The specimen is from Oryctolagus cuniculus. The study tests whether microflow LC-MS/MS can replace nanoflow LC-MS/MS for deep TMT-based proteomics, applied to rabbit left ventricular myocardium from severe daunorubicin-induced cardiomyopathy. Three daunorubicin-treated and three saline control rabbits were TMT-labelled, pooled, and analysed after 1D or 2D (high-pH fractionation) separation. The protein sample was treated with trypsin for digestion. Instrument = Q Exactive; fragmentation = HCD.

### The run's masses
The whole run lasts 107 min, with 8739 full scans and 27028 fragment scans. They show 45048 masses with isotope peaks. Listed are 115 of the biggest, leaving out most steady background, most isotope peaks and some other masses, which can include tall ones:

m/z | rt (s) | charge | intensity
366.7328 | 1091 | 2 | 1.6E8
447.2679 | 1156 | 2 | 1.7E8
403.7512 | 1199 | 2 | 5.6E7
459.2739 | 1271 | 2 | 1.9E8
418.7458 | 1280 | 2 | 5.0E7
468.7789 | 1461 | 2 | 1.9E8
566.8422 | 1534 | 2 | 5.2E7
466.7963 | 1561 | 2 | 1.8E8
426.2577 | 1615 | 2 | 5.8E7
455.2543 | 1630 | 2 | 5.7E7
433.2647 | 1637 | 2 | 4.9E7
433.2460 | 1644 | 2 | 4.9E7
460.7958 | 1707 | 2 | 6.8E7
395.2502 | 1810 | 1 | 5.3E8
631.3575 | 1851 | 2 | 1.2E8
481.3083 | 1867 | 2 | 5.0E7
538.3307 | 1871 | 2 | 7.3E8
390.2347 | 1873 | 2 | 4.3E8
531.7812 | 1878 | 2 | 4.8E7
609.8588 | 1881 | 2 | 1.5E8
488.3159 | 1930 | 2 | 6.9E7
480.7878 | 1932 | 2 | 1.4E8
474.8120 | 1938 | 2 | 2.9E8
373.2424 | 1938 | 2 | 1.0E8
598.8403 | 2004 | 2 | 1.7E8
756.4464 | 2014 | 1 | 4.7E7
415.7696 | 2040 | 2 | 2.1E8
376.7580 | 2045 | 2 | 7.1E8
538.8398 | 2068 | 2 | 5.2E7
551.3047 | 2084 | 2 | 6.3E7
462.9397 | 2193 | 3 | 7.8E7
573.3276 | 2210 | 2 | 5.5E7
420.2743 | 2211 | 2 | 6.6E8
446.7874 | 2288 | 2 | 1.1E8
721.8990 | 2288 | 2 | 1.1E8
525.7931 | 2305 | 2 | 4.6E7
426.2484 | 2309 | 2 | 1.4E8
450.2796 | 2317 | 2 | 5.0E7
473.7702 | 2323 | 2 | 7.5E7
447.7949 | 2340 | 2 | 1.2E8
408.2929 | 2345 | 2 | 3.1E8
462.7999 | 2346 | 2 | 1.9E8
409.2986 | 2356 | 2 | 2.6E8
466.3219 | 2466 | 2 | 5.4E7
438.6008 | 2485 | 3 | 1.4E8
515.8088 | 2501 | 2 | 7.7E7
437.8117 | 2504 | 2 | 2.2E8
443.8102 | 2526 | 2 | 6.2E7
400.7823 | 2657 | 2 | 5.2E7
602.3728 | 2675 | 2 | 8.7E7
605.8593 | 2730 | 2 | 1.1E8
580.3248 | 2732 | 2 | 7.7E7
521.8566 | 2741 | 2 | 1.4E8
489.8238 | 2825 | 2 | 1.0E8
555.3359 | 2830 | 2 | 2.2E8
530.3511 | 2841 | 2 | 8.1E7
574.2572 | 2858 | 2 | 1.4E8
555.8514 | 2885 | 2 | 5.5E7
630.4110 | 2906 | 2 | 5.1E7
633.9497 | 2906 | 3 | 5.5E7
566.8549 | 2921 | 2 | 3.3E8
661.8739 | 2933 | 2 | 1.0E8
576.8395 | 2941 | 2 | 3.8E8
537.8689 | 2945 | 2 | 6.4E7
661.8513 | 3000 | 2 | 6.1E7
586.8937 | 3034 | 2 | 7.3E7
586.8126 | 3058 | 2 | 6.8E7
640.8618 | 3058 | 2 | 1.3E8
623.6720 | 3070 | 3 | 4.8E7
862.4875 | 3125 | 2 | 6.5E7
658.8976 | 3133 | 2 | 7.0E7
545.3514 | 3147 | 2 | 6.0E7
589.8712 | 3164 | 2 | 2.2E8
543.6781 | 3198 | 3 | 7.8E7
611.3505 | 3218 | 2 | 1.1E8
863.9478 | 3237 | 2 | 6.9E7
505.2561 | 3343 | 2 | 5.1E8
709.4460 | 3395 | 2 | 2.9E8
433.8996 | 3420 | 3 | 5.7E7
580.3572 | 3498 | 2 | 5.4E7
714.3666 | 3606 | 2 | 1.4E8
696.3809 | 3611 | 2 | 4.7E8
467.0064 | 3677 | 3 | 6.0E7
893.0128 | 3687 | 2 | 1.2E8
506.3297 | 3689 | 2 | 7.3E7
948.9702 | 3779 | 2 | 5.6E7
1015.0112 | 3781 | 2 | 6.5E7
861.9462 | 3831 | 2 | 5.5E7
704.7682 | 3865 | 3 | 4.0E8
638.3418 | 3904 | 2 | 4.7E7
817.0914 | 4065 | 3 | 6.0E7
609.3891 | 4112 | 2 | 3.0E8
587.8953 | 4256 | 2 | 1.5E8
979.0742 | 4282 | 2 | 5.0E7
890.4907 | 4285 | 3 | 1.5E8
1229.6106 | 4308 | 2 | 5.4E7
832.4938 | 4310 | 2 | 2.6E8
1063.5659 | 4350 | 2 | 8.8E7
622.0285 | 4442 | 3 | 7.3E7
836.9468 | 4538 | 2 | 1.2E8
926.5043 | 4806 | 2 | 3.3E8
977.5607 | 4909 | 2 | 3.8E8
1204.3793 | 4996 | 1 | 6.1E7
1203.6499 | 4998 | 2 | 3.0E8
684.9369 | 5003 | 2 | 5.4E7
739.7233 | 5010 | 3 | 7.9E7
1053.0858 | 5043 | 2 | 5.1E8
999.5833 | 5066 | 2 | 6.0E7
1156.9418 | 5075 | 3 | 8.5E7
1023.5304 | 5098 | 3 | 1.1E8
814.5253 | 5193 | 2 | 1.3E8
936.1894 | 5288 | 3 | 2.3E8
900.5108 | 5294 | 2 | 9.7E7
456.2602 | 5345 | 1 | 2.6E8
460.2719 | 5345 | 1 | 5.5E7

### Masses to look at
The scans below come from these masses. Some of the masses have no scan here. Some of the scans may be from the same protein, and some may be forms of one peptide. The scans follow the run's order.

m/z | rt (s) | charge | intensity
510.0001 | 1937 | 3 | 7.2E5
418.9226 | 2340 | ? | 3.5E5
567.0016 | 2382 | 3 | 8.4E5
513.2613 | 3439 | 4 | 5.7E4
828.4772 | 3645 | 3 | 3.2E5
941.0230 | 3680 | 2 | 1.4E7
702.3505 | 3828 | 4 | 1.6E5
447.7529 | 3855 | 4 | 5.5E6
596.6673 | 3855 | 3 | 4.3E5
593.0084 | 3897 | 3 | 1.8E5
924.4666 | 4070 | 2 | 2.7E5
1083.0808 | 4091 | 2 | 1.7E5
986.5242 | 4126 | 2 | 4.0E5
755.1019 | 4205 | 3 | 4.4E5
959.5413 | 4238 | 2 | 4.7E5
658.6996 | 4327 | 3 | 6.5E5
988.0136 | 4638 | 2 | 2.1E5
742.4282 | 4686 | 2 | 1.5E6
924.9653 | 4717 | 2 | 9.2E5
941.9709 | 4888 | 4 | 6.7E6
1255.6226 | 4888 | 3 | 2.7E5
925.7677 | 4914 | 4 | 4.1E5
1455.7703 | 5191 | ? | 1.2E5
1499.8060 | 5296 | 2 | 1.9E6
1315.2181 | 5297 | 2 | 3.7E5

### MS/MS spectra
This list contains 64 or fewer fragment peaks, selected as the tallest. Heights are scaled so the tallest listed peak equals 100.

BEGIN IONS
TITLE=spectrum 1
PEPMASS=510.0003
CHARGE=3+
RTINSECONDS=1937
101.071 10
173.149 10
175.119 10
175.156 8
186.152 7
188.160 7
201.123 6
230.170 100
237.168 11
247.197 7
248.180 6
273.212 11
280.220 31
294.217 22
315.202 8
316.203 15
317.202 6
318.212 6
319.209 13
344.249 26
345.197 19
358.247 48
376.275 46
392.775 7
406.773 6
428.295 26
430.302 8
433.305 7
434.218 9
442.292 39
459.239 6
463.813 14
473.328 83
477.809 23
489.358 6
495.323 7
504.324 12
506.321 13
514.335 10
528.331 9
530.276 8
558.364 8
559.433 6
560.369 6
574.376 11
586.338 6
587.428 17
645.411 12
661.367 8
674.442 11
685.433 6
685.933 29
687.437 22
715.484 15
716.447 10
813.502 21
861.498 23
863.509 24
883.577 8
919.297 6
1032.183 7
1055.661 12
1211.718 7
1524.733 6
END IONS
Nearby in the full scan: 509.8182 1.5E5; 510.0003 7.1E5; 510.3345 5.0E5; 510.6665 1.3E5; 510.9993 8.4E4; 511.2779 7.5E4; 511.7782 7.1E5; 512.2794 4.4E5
Fragment matches: 376.275 is y1, 473.328 is y2, 237.168 is y2^2+, 574.376 is y3, 645.411 is y4, 716.447 is y5, 813.502 is y6, 587.428 is b1, 294.217 is b1^2+, 715.484 is b2, 358.247 is b2^2+, 406.773 is b3^2+, 883.577 is b4, 442.292 is b4^2+, 477.809 is b5^2+, 1055.661 is b6, 528.331 is b6^2+, 559.433 is a1, 504.324 is p-17^3+, 101.071 is immonium Q, 230.170 is intact tag
Peptide: (+229.16)-K(+229.16)QPAATPK(+229.16)
ID confidence: confident
Protein: Histone H1.0 (A0A5F9DB66)

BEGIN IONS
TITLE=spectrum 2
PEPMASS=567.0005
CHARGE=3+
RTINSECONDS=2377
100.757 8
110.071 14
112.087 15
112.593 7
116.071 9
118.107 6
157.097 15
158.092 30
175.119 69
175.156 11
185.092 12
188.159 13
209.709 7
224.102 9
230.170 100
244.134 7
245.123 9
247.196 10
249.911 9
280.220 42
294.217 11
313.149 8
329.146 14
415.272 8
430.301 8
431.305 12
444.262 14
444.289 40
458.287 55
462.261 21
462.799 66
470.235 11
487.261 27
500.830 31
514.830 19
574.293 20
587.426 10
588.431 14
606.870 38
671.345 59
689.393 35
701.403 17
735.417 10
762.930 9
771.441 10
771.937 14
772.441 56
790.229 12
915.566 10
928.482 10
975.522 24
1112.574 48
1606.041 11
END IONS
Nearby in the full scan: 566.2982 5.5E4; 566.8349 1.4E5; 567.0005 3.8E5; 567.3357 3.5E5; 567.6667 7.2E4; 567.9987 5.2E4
Fragment matches: 175.119 is y1, 487.261 is y5, 244.134 is y5^2+, 574.293 is y6, 671.345 is y7, 928.482 is y10, 1112.574 is y12, 587.426 is b1, 294.217 is b1^2+, 915.566 is b5, 458.287 is b5^2+, 514.830 is b6^2+, 606.870 is b8^2+, 158.092 is y1-17, 470.235 is y5-17, 313.149 is int. PSGA, 329.146 is int. PSGS, 112.087 is immonium R-17, 230.170 is intact tag
Peptide: (+229.16)-K(+229.16)PSGSLPSPSGAR
ID confidence: confident
Protein: EMAP like 1 (EML1, A0A5F9CGZ2)

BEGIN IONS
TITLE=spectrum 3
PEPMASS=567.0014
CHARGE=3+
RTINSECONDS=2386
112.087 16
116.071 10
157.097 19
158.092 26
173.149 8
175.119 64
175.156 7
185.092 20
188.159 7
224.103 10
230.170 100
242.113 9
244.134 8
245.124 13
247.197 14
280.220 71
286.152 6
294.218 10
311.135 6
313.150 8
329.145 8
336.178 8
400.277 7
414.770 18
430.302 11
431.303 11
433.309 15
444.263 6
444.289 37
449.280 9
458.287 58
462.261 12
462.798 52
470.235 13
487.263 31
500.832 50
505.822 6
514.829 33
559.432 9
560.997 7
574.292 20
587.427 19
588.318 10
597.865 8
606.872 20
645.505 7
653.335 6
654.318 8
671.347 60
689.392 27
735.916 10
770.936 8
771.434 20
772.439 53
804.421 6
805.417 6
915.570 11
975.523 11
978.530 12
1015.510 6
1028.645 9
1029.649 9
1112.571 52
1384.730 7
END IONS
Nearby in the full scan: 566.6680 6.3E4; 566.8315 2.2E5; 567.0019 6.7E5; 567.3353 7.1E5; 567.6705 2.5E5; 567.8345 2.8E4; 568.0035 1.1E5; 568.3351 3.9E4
Same precursor as scan 2 and at about the same time. Recurring here: scan 2's b6^2+, b8^2+, y1, y5, y5^2+, y6, y7 and y12.
Fragment matches: 175.119 is y1, 487.263 is y5, 244.134 is y5^2+, 574.292 is y6, 671.347 is y7, 336.178 is y7^2+, 1015.510 is y11, 1112.571 is y12, 587.427 is b1, 294.218 is b1^2+, 414.770 is b4^2+, 915.570 is b5, 458.287 is b5^2+, 1028.645 is b6, 514.829 is b6^2+, 606.872 is b8^2+, 158.092 is y1-17, 286.152 is y3-17, 470.235 is y5-17, 653.335 is y7-18, 654.318 is y7-17, 449.280 is b5-18^2+, 505.822 is b6-18^2+, 597.865 is b8-18^2+, 559.432 is a1, 560.997 is p-18^3+, 157.097 is int. PS-28, 185.092 is int. PS, 224.103 is int. PSG-18, 242.113 is int. PSG, 313.150 is int. PSGA, 329.145 is int. PSGS, 112.087 is immonium R-17, 230.170 is intact tag, 1029.649 is b6 isotope
Peptide: (+229.16)-K(+229.16)PSGSLPSPSGAR
ID confidence: confident
Protein: EMAP like 1 (EML1, A0A5F9CGZ2)

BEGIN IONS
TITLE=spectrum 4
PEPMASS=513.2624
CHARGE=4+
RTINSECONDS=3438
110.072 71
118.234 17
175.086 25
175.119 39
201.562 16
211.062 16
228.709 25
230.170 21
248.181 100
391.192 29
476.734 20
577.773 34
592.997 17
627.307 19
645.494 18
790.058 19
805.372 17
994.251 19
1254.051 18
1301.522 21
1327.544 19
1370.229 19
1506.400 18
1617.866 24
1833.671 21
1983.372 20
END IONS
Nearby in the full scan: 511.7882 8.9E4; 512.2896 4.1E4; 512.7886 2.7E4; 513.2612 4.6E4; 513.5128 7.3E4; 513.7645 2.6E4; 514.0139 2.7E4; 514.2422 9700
Fragment matches: nothing assigned
Peptide: unidentified

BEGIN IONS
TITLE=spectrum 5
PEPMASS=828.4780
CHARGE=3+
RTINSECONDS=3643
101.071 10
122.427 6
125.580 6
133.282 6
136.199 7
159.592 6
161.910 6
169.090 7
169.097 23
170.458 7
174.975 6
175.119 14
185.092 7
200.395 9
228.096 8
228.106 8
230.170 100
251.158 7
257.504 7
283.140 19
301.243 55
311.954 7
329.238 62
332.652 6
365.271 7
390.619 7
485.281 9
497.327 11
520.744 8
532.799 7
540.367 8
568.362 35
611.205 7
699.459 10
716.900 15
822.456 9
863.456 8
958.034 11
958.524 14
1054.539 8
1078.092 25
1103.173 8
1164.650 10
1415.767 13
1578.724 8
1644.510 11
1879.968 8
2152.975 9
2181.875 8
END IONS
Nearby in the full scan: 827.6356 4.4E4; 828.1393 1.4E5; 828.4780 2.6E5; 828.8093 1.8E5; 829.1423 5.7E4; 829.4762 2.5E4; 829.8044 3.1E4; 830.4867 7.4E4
Fragment matches: 175.119 is y1, 485.281 is y4, 532.799 is y9^2+, 716.900 is y13^2+, 958.034 is y18^2+, 329.238 is b1, 497.327 is b3, 568.362 is b4, 1415.767 is y13-17, 301.243 is a1, 540.367 is a4, 822.456 is p-17^3+, 283.140 is int. PGQ, 101.071 is immonium Q, 230.170 is intact tag
Peptide: (+229.16)-VPAAPGQSLPSLAPQPTRPVNR with an M+1 precursor
ID confidence: leaning
Also possible: (+229.16)-VPAAPGQ(+0.98)SLPSLAPQPTRPVNR, doubtful
Protein: non-specific serine/threonine protein kinase (ALPK3, G1SQ37)

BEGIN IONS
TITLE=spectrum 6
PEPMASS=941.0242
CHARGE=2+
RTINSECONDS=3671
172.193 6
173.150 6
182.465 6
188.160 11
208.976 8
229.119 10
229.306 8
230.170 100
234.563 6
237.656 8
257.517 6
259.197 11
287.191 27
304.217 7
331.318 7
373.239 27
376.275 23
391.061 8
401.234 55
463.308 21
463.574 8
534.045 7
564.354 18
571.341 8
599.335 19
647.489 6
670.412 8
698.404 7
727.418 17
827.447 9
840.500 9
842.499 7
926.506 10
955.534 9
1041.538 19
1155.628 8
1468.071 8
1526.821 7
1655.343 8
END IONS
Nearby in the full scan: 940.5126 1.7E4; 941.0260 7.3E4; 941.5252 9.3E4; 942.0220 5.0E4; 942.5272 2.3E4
Fragment matches: 376.275 is y1, 463.308 is y2, 564.354 is y3, 727.418 is y4, 840.500 is y5, 955.534 is y6, 287.191 is b1, 401.234 is b2, 599.335 is b4, 698.404 is b5, 827.447 is b6, 926.506 is b7, 1041.538 is b8, 259.197 is a1, 373.239 is a2, 571.341 is a4, 670.412 is a5, 229.119 is int. VE, 230.170 is intact tag
Peptide: (+229.16)-GNPTVEVDLYTSK(+229.16)
ID confidence: confident
Protein: phosphopyruvate hydratase (ENO1, A0A5F9D471)

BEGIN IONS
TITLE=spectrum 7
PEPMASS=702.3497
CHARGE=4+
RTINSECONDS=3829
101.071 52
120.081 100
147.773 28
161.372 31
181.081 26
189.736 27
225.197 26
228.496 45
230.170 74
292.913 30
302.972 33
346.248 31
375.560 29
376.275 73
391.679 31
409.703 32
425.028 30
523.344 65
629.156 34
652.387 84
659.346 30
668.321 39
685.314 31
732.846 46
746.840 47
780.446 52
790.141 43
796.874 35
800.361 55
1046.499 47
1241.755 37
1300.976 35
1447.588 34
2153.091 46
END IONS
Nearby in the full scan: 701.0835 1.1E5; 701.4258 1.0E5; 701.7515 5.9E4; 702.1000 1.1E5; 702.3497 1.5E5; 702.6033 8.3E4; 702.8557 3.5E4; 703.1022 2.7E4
Fragment matches: nothing assigned
Peptide: no reliable match

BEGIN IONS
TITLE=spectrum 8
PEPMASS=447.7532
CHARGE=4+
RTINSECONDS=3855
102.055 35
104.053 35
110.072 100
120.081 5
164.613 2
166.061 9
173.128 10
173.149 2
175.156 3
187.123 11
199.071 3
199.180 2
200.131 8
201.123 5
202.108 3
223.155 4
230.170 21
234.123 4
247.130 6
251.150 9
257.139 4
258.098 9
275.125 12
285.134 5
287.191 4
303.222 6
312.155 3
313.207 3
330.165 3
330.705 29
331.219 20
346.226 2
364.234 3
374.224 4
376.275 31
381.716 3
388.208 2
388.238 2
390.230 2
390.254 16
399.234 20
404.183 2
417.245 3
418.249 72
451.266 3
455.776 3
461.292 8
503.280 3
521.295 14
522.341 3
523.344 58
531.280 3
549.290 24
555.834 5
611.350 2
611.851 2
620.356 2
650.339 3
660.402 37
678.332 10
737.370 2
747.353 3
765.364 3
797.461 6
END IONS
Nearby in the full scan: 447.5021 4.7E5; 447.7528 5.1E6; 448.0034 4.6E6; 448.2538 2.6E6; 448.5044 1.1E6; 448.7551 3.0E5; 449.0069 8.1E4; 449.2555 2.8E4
Fragment matches: 376.275 is y1, 523.344 is y2, 660.402 is y3, 330.705 is y3^2+, 797.461 is y4, 399.234 is y4^2+, 455.776 is y5^2+, 555.834 is y7^2+, 620.356 is y8^2+, 331.219 is b1, 418.249 is b2, 549.290 is b3, 678.332 is b4, 765.364 is b5, 611.350 is y8-18^2+, 531.280 is b3-18, 747.353 is b5-18, 303.222 is a1, 390.254 is a2, 521.295 is a3, 650.339 is a4, 737.370 is a5, 173.128 is int. SL-28, 201.123 is int. SL, 223.155 is int. IH-28, 247.130 is int. HH-28, 251.150 is int. IH, 257.139 is int. HF-28, 275.125 is int. HH, 285.134 is int. HF, 312.155 is int. ESL-18, 330.165 is int. ESL, 364.234 is int. LIH, 388.208 is int. IHH, 451.266 is int. SLIH, 102.055 is immonium E, 104.053 is immonium M, 110.072 is immonium H, 120.081 is immonium F, 230.170 is intact tag, 611.851 is y8-18^2+ isotope
Peptide: (+229.16)-TSMESLIHHFK(+229.16)
ID confidence: confident
Protein: NADH dehydrogenase [ubiquinone] iron-sulfur protein 2, mitochondrial (NDUFS2, G1T5J9)

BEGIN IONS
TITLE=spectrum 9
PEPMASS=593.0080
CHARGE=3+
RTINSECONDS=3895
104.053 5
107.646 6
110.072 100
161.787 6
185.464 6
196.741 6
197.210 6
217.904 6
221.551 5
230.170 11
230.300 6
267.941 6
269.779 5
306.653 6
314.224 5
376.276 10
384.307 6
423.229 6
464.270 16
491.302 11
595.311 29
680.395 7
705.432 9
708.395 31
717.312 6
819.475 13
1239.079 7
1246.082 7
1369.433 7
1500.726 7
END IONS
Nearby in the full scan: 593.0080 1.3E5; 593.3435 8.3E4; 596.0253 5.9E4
Fragment matches: 376.276 is y1, 491.302 is y2, 705.432 is y4, 819.475 is y5, 464.270 is b2, 595.311 is b3, 708.395 is b4, 423.229 is b5^2+, 680.395 is a4, 104.053 is immonium M, 110.072 is immonium H, 230.170 is intact tag
Peptide: (+229.16)-AYMLHINTLDK(+229.16)
ID confidence: confident
Protein: Proline-serine-threonine phosphatase-interacting protein 2 (PSTPIP2, A0A5F9C428)

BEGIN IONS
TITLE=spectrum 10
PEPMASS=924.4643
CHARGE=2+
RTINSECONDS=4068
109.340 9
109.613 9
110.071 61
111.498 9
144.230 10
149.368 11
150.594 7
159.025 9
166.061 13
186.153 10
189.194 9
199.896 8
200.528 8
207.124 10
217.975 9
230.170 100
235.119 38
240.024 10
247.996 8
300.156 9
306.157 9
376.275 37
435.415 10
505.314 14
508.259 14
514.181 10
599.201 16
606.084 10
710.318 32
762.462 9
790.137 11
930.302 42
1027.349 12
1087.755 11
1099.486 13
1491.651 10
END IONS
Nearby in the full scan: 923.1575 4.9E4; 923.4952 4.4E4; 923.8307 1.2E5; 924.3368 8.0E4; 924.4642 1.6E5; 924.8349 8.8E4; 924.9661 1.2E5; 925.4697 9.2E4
Fragment matches: 376.275 is y1, 505.314 is y2, 508.259 is b2, 710.318 is b4, 1099.486 is b7, 230.170 is intact tag
Peptide: (+229.16)-YDSDFQNMLEK(+229.16)
ID confidence: leaning
Protein: Bcl-2 homologous antagonist/killer (BAK1, U3KMG3), if the peptide is right

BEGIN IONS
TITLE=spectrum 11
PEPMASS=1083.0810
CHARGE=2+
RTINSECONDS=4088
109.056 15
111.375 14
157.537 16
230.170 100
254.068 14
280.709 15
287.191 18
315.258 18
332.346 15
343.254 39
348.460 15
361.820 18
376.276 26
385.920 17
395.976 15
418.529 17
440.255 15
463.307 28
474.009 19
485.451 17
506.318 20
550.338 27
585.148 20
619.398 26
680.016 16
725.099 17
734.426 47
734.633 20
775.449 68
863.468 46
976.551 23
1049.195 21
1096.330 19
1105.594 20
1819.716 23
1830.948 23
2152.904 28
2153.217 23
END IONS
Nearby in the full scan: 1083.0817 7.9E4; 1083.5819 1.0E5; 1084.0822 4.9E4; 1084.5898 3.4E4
Fragment matches: 376.276 is y1, 463.307 is y2, 550.338 is y3, 775.449 is y6, 343.254 is b1, 506.318 is b2, 619.398 is b3, 734.426 is b4, 863.468 is b5, 976.551 is b6, 1105.594 is b7, 315.258 is a1, 230.170 is intact tag
Peptide: (+229.16)-LYLDELEGGGNPGASSK(+229.16)
ID confidence: confident
Protein: Golgi-associated PDZ and coiled-coil motif-containing protein (GOPC, A0A5F9C6H3)

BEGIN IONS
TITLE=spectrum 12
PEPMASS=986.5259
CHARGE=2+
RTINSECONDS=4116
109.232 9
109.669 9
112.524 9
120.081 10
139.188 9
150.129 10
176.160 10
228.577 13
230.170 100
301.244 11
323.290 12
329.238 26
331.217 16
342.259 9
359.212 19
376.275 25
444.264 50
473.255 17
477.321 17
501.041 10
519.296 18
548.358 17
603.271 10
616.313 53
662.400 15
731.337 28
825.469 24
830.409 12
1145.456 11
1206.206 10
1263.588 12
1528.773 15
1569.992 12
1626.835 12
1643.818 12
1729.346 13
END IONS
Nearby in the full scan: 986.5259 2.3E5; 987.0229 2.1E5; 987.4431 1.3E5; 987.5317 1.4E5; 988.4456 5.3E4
Fragment matches: 376.275 is y1, 477.321 is y2, 548.358 is y3, 662.400 is y4, 825.469 is y5, 1528.773 is y12, 1643.818 is y13, 329.238 is b1, 444.264 is b2, 616.313 is b4, 731.337 is b5, 830.409 is b6, 301.244 is a1, 120.081 is immonium F, 230.170 is intact tag
Peptide: (+229.16)-VDGN(+0.98)DVFAVYNATK(+229.16)
ID confidence: confident
Protein: 2-oxoisovalerate dehydrogenase subunit alpha (BCKDHA, G1U5X6)

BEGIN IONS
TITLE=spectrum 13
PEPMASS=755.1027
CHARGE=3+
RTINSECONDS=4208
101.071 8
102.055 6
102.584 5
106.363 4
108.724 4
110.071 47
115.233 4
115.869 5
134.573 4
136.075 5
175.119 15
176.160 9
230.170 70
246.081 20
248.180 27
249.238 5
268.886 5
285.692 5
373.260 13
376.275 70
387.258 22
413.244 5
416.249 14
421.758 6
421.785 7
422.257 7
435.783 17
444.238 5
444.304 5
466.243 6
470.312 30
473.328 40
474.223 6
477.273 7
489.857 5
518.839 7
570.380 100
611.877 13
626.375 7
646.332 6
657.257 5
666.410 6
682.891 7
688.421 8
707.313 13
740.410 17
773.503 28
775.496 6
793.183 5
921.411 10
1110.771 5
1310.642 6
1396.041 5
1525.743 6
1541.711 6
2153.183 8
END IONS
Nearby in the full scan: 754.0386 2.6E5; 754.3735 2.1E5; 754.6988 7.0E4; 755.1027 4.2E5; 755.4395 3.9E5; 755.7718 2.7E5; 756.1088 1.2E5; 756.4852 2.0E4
Fragment matches: 376.275 is y1, 473.328 is y2, 570.380 is y3, 285.692 is y3^2+, 416.249 is b1, 773.503 is b2, 387.258 is b2^2+, 435.783 is b3^2+, 682.891 is b7^2+, 740.410 is b8^2+, 707.313 is int. PPPWND, 230.170 is intact tag
Peptide: (+229.16)-WK(+229.16)PPPWNDVDPPK(+229.16)
ID confidence: confident
Protein: NADH dehydrogenase [ubiquinone] iron-sulfur protein 2, mitochondrial (NDUFS2, G1T5J9)

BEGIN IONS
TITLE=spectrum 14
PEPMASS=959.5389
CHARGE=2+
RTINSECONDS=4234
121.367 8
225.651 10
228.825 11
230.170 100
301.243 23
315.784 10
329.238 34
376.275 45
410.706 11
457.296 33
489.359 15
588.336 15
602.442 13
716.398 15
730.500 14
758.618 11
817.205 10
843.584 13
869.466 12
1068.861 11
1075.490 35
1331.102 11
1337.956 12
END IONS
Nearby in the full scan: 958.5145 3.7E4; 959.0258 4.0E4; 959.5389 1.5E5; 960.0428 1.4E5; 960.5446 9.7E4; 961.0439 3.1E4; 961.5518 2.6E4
Fragment matches: 376.275 is y1, 489.359 is y2, 602.442 is y3, 730.500 is y4, 843.584 is y5, 329.238 is b1, 457.296 is b2, 588.336 is b3, 716.398 is b4, 1075.490 is b7, 301.243 is a1, 230.170 is intact tag
Peptide: (+229.16)-VQMQEDDIQLLK(+229.16)
ID confidence: confident
Protein: EMAP like 1 (EML1, A0A5F9CGZ2)

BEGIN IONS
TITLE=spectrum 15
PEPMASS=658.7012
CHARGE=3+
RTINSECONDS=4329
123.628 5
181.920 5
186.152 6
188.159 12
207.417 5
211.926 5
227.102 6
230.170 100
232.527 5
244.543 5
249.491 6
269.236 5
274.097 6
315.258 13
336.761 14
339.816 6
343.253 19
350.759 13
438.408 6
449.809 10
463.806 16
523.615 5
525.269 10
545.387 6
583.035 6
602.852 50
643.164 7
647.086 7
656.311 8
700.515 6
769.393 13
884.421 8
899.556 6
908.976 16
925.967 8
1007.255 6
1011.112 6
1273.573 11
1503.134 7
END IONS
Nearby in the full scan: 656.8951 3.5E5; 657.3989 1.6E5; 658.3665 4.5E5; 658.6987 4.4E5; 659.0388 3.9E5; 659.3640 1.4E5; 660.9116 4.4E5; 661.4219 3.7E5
Fragment matches: 525.269 is y2, 656.311 is y3, 769.393 is y4, 884.421 is y5, 1273.573 is y8, 343.253 is b1, 700.515 is b2, 350.759 is b2^2+, 463.806 is b4^2+, 602.852 is b6^2+, 315.258 is a1, 230.170 is intact tag
Peptide: (+229.16)-LK(+229.16)PEYDIMC(+45.99)K(+229.16) with an M+1 precursor
ID confidence: confident
Protein: Obg-like ATPase 1 (OLA1, G1SJZ4)

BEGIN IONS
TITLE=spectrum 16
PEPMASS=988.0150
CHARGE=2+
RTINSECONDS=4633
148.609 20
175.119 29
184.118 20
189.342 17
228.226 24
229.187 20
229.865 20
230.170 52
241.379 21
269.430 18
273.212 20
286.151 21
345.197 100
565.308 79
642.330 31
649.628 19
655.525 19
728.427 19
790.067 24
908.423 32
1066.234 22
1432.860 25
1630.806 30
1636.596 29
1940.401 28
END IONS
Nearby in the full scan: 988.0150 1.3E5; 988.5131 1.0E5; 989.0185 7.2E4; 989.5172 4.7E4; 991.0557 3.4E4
Fragment matches: nothing assigned
Peptide: unknown

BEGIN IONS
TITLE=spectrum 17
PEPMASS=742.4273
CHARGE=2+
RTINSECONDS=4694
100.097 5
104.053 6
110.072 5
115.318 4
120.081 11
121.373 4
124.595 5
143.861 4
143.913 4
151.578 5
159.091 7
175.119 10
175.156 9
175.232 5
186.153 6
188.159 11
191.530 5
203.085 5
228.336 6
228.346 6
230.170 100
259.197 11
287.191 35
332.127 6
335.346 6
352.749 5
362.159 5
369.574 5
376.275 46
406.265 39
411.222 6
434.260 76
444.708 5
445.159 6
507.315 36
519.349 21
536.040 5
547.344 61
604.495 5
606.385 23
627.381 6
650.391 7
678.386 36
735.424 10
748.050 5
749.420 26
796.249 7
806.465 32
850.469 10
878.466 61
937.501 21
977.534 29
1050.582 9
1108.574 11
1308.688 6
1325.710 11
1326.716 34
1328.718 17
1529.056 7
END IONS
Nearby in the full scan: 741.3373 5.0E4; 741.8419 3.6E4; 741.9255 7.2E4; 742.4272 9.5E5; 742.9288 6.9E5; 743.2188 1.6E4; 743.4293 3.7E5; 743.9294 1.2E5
Fragment matches: 376.275 is y1, 507.315 is y2, 606.385 is y3, 735.424 is y4, 806.465 is y5, 937.501 is y6, 1050.582 is y7, 287.191 is b1, 434.260 is b2, 547.344 is b3, 678.386 is b4, 749.420 is b5, 878.466 is b6, 977.534 is b7, 1108.574 is b8, 259.197 is a1, 406.265 is a2, 519.349 is a3, 650.391 is a4, 850.469 is a6, 203.085 is int. MA, 332.127 is int. MAE, 104.053 is immonium M, 120.081 is immonium F, 230.170 is intact tag
Peptide: (+229.16)-GFIMAEVMK(+229.16)
ID confidence: confident
Protein: Obg-like ATPase 1 (OLA1, G1SJZ4)

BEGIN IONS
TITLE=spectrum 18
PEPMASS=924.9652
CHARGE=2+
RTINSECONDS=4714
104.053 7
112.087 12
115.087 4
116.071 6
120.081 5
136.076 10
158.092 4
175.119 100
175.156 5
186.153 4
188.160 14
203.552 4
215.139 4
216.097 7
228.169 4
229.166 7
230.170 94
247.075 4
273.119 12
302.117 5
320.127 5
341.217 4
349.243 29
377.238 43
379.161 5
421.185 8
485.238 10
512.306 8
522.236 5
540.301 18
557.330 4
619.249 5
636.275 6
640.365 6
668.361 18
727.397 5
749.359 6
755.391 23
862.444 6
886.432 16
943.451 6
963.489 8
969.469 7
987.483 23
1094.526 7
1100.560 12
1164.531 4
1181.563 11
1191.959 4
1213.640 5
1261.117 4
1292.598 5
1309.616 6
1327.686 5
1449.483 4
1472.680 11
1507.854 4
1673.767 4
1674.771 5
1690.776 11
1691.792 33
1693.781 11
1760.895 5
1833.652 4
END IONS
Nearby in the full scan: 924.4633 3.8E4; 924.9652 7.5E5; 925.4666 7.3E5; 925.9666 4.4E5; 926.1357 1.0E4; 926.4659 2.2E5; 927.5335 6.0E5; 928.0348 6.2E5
Fragment matches: 175.119 is y1, 421.185 is y3, 522.236 is y4, 636.275 is y5, 749.359 is y6, 862.444 is y7, 963.489 is y8, 1094.526 is y9, 1181.563 is y10, 1309.616 is y11, 1472.680 is y12, 377.238 is b1, 540.301 is b2, 668.361 is b3, 755.391 is b4, 886.432 is b5, 987.483 is b6, 1100.560 is b7, 1213.640 is b8, 1327.686 is b9, 158.092 is y1-17, 273.119 is y2-17, 619.249 is y5-17, 1164.531 is y10-17, 1292.598 is y11-17, 969.469 is b6-18, 349.243 is a1, 512.306 is a2, 640.365 is a3, 727.397 is a4, 215.139 is int. TL, 216.097 is int. QS, 247.075 is int. MD, 302.117 is int. SMT-18, 320.127 is int. SMT, 341.217 is int. LLN, 379.161 is int. YQS, 104.053 is immonium M, 112.087 is immonium R-17, 120.081 is immonium F, 136.076 is immonium Y, 230.170 is intact tag
Peptide: (+229.16)-FYQSMTLLNTMDR
ID confidence: confident
Protein: 2-oxoisovalerate dehydrogenase subunit alpha (BCKDHA, G1U5X6)

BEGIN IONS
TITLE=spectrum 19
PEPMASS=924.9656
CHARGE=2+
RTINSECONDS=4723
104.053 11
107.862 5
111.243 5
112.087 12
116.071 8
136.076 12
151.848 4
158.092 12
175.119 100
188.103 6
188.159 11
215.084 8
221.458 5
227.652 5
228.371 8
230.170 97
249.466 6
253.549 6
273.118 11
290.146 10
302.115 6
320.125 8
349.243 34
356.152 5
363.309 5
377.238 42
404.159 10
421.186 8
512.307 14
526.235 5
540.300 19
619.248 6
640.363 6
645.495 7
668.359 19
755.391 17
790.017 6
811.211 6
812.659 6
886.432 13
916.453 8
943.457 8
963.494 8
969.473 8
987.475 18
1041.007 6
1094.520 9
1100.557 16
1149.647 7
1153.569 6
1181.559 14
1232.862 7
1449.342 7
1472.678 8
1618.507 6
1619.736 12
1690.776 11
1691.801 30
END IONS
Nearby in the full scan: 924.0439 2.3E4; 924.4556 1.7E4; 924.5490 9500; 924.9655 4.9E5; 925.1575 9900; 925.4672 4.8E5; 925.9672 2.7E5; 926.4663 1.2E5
Same precursor as scan 18 and at about the same time. Recurring here: scan 18's b5, b6, b7, y1, y3, y8, y10 and y12.
Fragment matches: 175.119 is y1, 290.146 is y2, 421.186 is y3, 963.494 is y8, 1181.559 is y10, 1472.678 is y12, 377.238 is b1, 540.300 is b2, 668.359 is b3, 755.391 is b4, 886.432 is b5, 987.475 is b6, 1100.557 is b7, 158.092 is y1-17, 273.118 is y2-17, 404.159 is y3-17, 619.248 is y5-17, 969.473 is b6-18, 349.243 is a1, 512.307 is a2, 640.363 is a3, 916.453 is p-17^2+, 302.115 is int. SMT-18, 320.125 is int. SMT, 104.053 is immonium M, 112.087 is immonium R-17, 136.076 is immonium Y, 230.170 is intact tag
Peptide: (+229.16)-FYQSMTLLNTMDR
ID confidence: confident
Protein: 2-oxoisovalerate dehydrogenase subunit alpha (BCKDHA, G1U5X6)

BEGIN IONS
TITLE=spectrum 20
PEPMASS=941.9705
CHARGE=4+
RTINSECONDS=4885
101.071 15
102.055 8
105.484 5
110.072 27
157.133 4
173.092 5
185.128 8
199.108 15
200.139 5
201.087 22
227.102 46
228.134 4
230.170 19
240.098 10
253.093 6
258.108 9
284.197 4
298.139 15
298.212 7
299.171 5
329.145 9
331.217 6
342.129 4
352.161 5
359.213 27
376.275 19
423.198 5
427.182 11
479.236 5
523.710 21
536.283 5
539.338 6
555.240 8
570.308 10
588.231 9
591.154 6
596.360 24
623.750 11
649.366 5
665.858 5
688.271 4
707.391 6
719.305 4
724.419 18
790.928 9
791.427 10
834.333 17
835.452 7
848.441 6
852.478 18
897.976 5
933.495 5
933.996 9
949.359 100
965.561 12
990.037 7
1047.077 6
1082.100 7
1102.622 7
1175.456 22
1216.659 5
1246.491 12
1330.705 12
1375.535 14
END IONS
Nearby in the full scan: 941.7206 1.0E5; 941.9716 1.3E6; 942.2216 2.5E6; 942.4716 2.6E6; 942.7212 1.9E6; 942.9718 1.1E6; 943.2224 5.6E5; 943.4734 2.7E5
Fragment matches: 376.275 is y1, 539.338 is y2, 596.360 is y3, 724.419 is y4, 852.478 is y5, 965.561 is y6, 1102.622 is y7, 1216.659 is y8, 1330.705 is y9, 665.858 is y9^2+, 790.928 is y11^2+, 848.441 is y12^2+, 897.976 is y13^2+, 933.495 is y14^2+, 990.037 is y15^2+, 1082.100 is y17^2+, 359.213 is b1, 570.308 is b3, 719.305 is b4, 834.333 is b5, 949.359 is b6, 1175.456 is b8, 1246.491 is b9, 1375.535 is b10, 707.391 is y4-17, 835.452 is y5-17, 331.217 is a1, 157.133 is int. AL-28, 173.092 is int. EA-28, 185.128 is int. AL, 199.108 is int. PE-28, 200.139 is int. QV-28, 201.087 is int. EA, 227.102 is int. PE, 228.134 is int. QV, 240.098 is int. EQ-18, 253.093 is int. DH, 258.108 is int. EQ, 284.197 is int. VAL, 298.139 is int. PEA, 298.212 is int. ALL, 299.171 is int. QVA, 329.145 is int. AEQ, 342.129 is int. DPE, 352.161 is int. VDH, 423.198 is int. AVDH, 427.182 is int. PEAE, 479.236 is int. HINN, 555.240 is int. PEAEQ, 591.154 is int. PNC(+45.99)DD, 101.071 is immonium Q, 102.055 is immonium E, 110.072 is immonium H, 230.170 is intact tag, 791.427 is y11^2+ isotope, 933.996 is y14^2+ isotope
Peptide: (+229.16)-EPNC(+45.99)DDPEAEQVALLAVDHINNHLQQGYK(+229.16)
ID confidence: confident
Protein: a variant or close relative of Alpha-2-HS-glycoprotein (AHSG, P80191)

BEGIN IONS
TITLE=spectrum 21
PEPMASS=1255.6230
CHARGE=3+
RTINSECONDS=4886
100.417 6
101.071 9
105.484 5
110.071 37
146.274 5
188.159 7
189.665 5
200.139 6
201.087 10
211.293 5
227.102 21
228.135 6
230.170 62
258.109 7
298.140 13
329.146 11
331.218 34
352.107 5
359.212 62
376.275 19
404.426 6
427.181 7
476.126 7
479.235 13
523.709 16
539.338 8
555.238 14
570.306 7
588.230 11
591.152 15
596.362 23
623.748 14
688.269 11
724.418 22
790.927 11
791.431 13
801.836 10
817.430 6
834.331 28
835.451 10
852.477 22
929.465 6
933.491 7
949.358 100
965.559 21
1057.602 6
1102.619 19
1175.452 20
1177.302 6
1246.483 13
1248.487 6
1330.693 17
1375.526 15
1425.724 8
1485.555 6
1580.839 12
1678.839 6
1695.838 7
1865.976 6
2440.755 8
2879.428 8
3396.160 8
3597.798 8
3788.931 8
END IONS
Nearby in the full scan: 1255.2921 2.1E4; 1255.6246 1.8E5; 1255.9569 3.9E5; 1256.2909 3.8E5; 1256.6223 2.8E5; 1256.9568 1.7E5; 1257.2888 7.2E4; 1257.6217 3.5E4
Same neutral mass as scan 20, in a different charge state and at about the same time. Shared peaks include scan 20's y3, y4, y5, y6, y7, y9, y11^2+ and y14^2+.
Fragment matches: 376.275 is y1, 539.338 is y2, 596.362 is y3, 724.418 is y4, 852.477 is y5, 965.559 is y6, 1102.619 is y7, 1330.693 is y9, 1580.839 is y11, 790.927 is y11^2+, 1865.976 is y14, 933.491 is y14^2+, 359.212 is b1, 570.306 is b3, 834.331 is b5, 949.358 is b6, 1175.452 is b8, 1246.483 is b9, 1375.526 is b10, 835.451 is y5-17, 1678.839 is y12-17, 331.218 is a1, 200.139 is int. QV-28, 201.087 is int. EA, 227.102 is int. PE, 228.135 is int. QV, 258.109 is int. EQ, 298.140 is int. PEA, 329.146 is int. AEQ, 427.181 is int. PEAE, 476.126 is int. PNC(+45.99)D, 479.235 is int. HINN, 555.238 is int. PEAEQ, 591.152 is int. PNC(+45.99)DD, 101.071 is immonium Q, 110.071 is immonium H, 230.170 is intact tag, 791.431 is y11^2+ isotope
Peptide: (+229.16)-EPNC(+45.99)DDPEAEQVALLAVDHINNHLQQGYK(+229.16)
ID confidence: confident
Protein: a variant or close relative of Alpha-2-HS-glycoprotein (AHSG, P80191)

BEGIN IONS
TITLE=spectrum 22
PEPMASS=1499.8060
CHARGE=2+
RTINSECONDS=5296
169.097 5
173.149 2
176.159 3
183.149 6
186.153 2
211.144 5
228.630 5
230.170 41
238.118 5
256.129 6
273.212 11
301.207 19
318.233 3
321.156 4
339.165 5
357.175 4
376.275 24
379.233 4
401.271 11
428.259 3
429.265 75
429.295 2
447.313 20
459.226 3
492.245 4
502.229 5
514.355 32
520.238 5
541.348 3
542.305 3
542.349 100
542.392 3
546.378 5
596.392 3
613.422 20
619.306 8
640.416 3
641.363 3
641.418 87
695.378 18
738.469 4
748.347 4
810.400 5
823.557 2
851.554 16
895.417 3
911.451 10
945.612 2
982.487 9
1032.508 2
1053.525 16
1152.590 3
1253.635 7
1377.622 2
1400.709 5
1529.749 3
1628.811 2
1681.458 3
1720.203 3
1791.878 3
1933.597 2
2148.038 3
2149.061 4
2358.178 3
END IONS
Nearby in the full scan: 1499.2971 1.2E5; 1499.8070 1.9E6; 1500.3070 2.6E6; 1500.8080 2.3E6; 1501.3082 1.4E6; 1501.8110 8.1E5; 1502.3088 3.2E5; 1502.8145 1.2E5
Fragment matches: 376.275 is y1, 447.313 is y2, 546.378 is y3, 695.378 is y4, 810.400 is y5, 911.451 is y6, 982.487 is y7, 1053.525 is y8, 1152.590 is y9, 1253.635 is y10, 1400.709 is y11, 1529.749 is y12, 1628.811 is y13, 1791.878 is y14, 2148.038 is y18, 2358.178 is y20, 301.207 is b1, 429.265 is b2, 542.349 is b3, 641.418 is b4, 738.469 is b5, 851.554 is b6, 273.212 is a1, 401.271 is a2, 514.355 is a3, 613.422 is a4, 823.557 is a6, 169.097 is int. PA, 183.149 is int. PL-28, 211.144 is int. PL, 238.118 is int. PAS-18, 256.129 is int. PAS, 357.175 is int. PAST, 379.233 is int. PLPA, 520.238 is int. PASTY, 619.306 is int. PASTYV, 230.170 is intact tag
Peptide: (+229.16)-AQLVPLPASTYVEFTVAATDC(+45.99)VAK(+229.16)
ID confidence: confident
Protein: Alpha-2-HS-glycoprotein (AHSG, P80191)

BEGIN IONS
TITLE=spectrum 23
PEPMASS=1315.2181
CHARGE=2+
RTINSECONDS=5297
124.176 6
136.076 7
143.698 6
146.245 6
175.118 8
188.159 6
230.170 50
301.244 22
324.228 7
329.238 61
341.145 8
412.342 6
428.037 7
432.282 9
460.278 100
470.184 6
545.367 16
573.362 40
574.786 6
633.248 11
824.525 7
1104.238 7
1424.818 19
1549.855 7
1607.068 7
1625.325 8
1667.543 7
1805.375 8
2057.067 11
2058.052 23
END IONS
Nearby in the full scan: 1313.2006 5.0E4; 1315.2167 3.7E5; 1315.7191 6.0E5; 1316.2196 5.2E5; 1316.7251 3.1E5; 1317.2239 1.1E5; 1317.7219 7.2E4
Fragment matches: 175.118 is y1, 824.525 is y8, 1424.818 is y13, 2057.067 is y18, 329.238 is b1, 460.278 is b2, 573.362 is b3, 2058.052 is b16-17, 301.244 is a1, 432.282 is a2, 545.367 is a3, 341.145 is int. PQD, 470.184 is int. PQDE, 633.248 is int. PQDEY, 136.076 is immonium Y, 230.170 is intact tag
Peptide: (+229.16)-VMIPQDEYPEINFVGLLIGPR
ID confidence: fairly confident
Protein: Splicing factor 1 (SF1, B7NZI1)

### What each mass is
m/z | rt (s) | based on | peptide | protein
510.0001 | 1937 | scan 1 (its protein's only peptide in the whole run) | (+229.16)-K(+229.16)QPAATPK(+229.16) | Histone H1.0 (A0A5F9DB66) (rests on one peptide)
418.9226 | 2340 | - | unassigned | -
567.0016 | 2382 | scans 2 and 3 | (+229.16)-K(+229.16)PSGSLPSPSGAR | EML1
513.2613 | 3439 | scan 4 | unassigned | -
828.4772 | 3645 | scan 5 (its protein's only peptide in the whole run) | (+229.16)-VPAAPGQSLPSLAPQPTRPVNR with an M+1 precursor (uncertain) | ALPK3 (rests on one peptide)
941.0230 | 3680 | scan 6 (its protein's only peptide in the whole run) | (+229.16)-GNPTVEVDLYTSK(+229.16) | ENO1 (rests on one peptide)
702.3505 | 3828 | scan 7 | unassigned | -
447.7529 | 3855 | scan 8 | (+229.16)-TSMESLIHHFK(+229.16) | NDUFS2
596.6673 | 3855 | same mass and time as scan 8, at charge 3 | (+229.16)-TSMESLIHHFK(+229.16) | NDUFS2
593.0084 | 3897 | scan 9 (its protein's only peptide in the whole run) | (+229.16)-AYMLHINTLDK(+229.16) | PSTPIP2 (rests on one peptide)
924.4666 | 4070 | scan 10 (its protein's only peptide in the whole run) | (+229.16)-YDSDFQNMLEK(+229.16) (uncertain) | BAK1, if the peptide is right (rests on one peptide)
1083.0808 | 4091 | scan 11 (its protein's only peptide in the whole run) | (+229.16)-LYLDELEGGGNPGASSK(+229.16) | GOPC (rests on one peptide)
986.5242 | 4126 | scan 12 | (+229.16)-VDGN(+0.98)DVFAVYNATK(+229.16) | BCKDHA
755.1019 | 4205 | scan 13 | (+229.16)-WK(+229.16)PPPWNDVDPPK(+229.16) | NDUFS2
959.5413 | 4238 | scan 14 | (+229.16)-VQMQEDDIQLLK(+229.16) | EML1
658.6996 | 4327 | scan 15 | (+229.16)-LK(+229.16)PEYDIMC(+45.99)K(+229.16) with an M+1 precursor | OLA1
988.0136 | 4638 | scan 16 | unassigned | -
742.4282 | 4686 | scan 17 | (+229.16)-GFIMAEVMK(+229.16) | OLA1
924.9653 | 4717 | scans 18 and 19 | (+229.16)-FYQSMTLLNTMDR | BCKDHA
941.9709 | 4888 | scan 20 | (+229.16)-EPNC(+45.99)DDPEAEQVALLAVDHINNHLQQGYK(+229.16) | a variant or close relative of AHSG
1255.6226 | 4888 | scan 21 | (+229.16)-EPNC(+45.99)DDPEAEQVALLAVDHINNHLQQGYK(+229.16) | a variant or close relative of AHSG
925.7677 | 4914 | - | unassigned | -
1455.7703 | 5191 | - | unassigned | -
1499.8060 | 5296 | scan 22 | (+229.16)-AQLVPLPASTYVEFTVAATDC(+45.99)VAK(+229.16) | AHSG
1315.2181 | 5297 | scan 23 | (+229.16)-VMIPQDEYPEINFVGLLIGPR | SF1

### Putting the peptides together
- Scans 2, 3 and 14: 2 peptides of EMAP like 1 (EML1, A0A5F9CGZ2). These scans cover residues 30-41 and 91-103 of its 785 residues.
- Scans 8 and 13: 2 peptides of NADH dehydrogenase [ubiquinone] iron-sulfur protein 2, mitochondrial (NDUFS2, G1T5J9). These scans cover residues 61-73 and 373-383 of its 463 residues.
- Scans 12, 18 and 19: 2 peptides of 2-oxoisovalerate dehydrogenase subunit alpha (BCKDHA, G1U5X6). These scans cover residues 104-116 and 297-310 of its 444 residues.
- Scans 15 and 17: 2 peptides of Obg-like ATPase 1 (OLA1, G1SJZ4). These scans cover residues 198-207 and 360-368 of its 415 residues.
- Scans 20, 21 and 22: 2 peptides of Alpha-2-HS-glycoprotein (AHSG, P80191) or of its close relatives.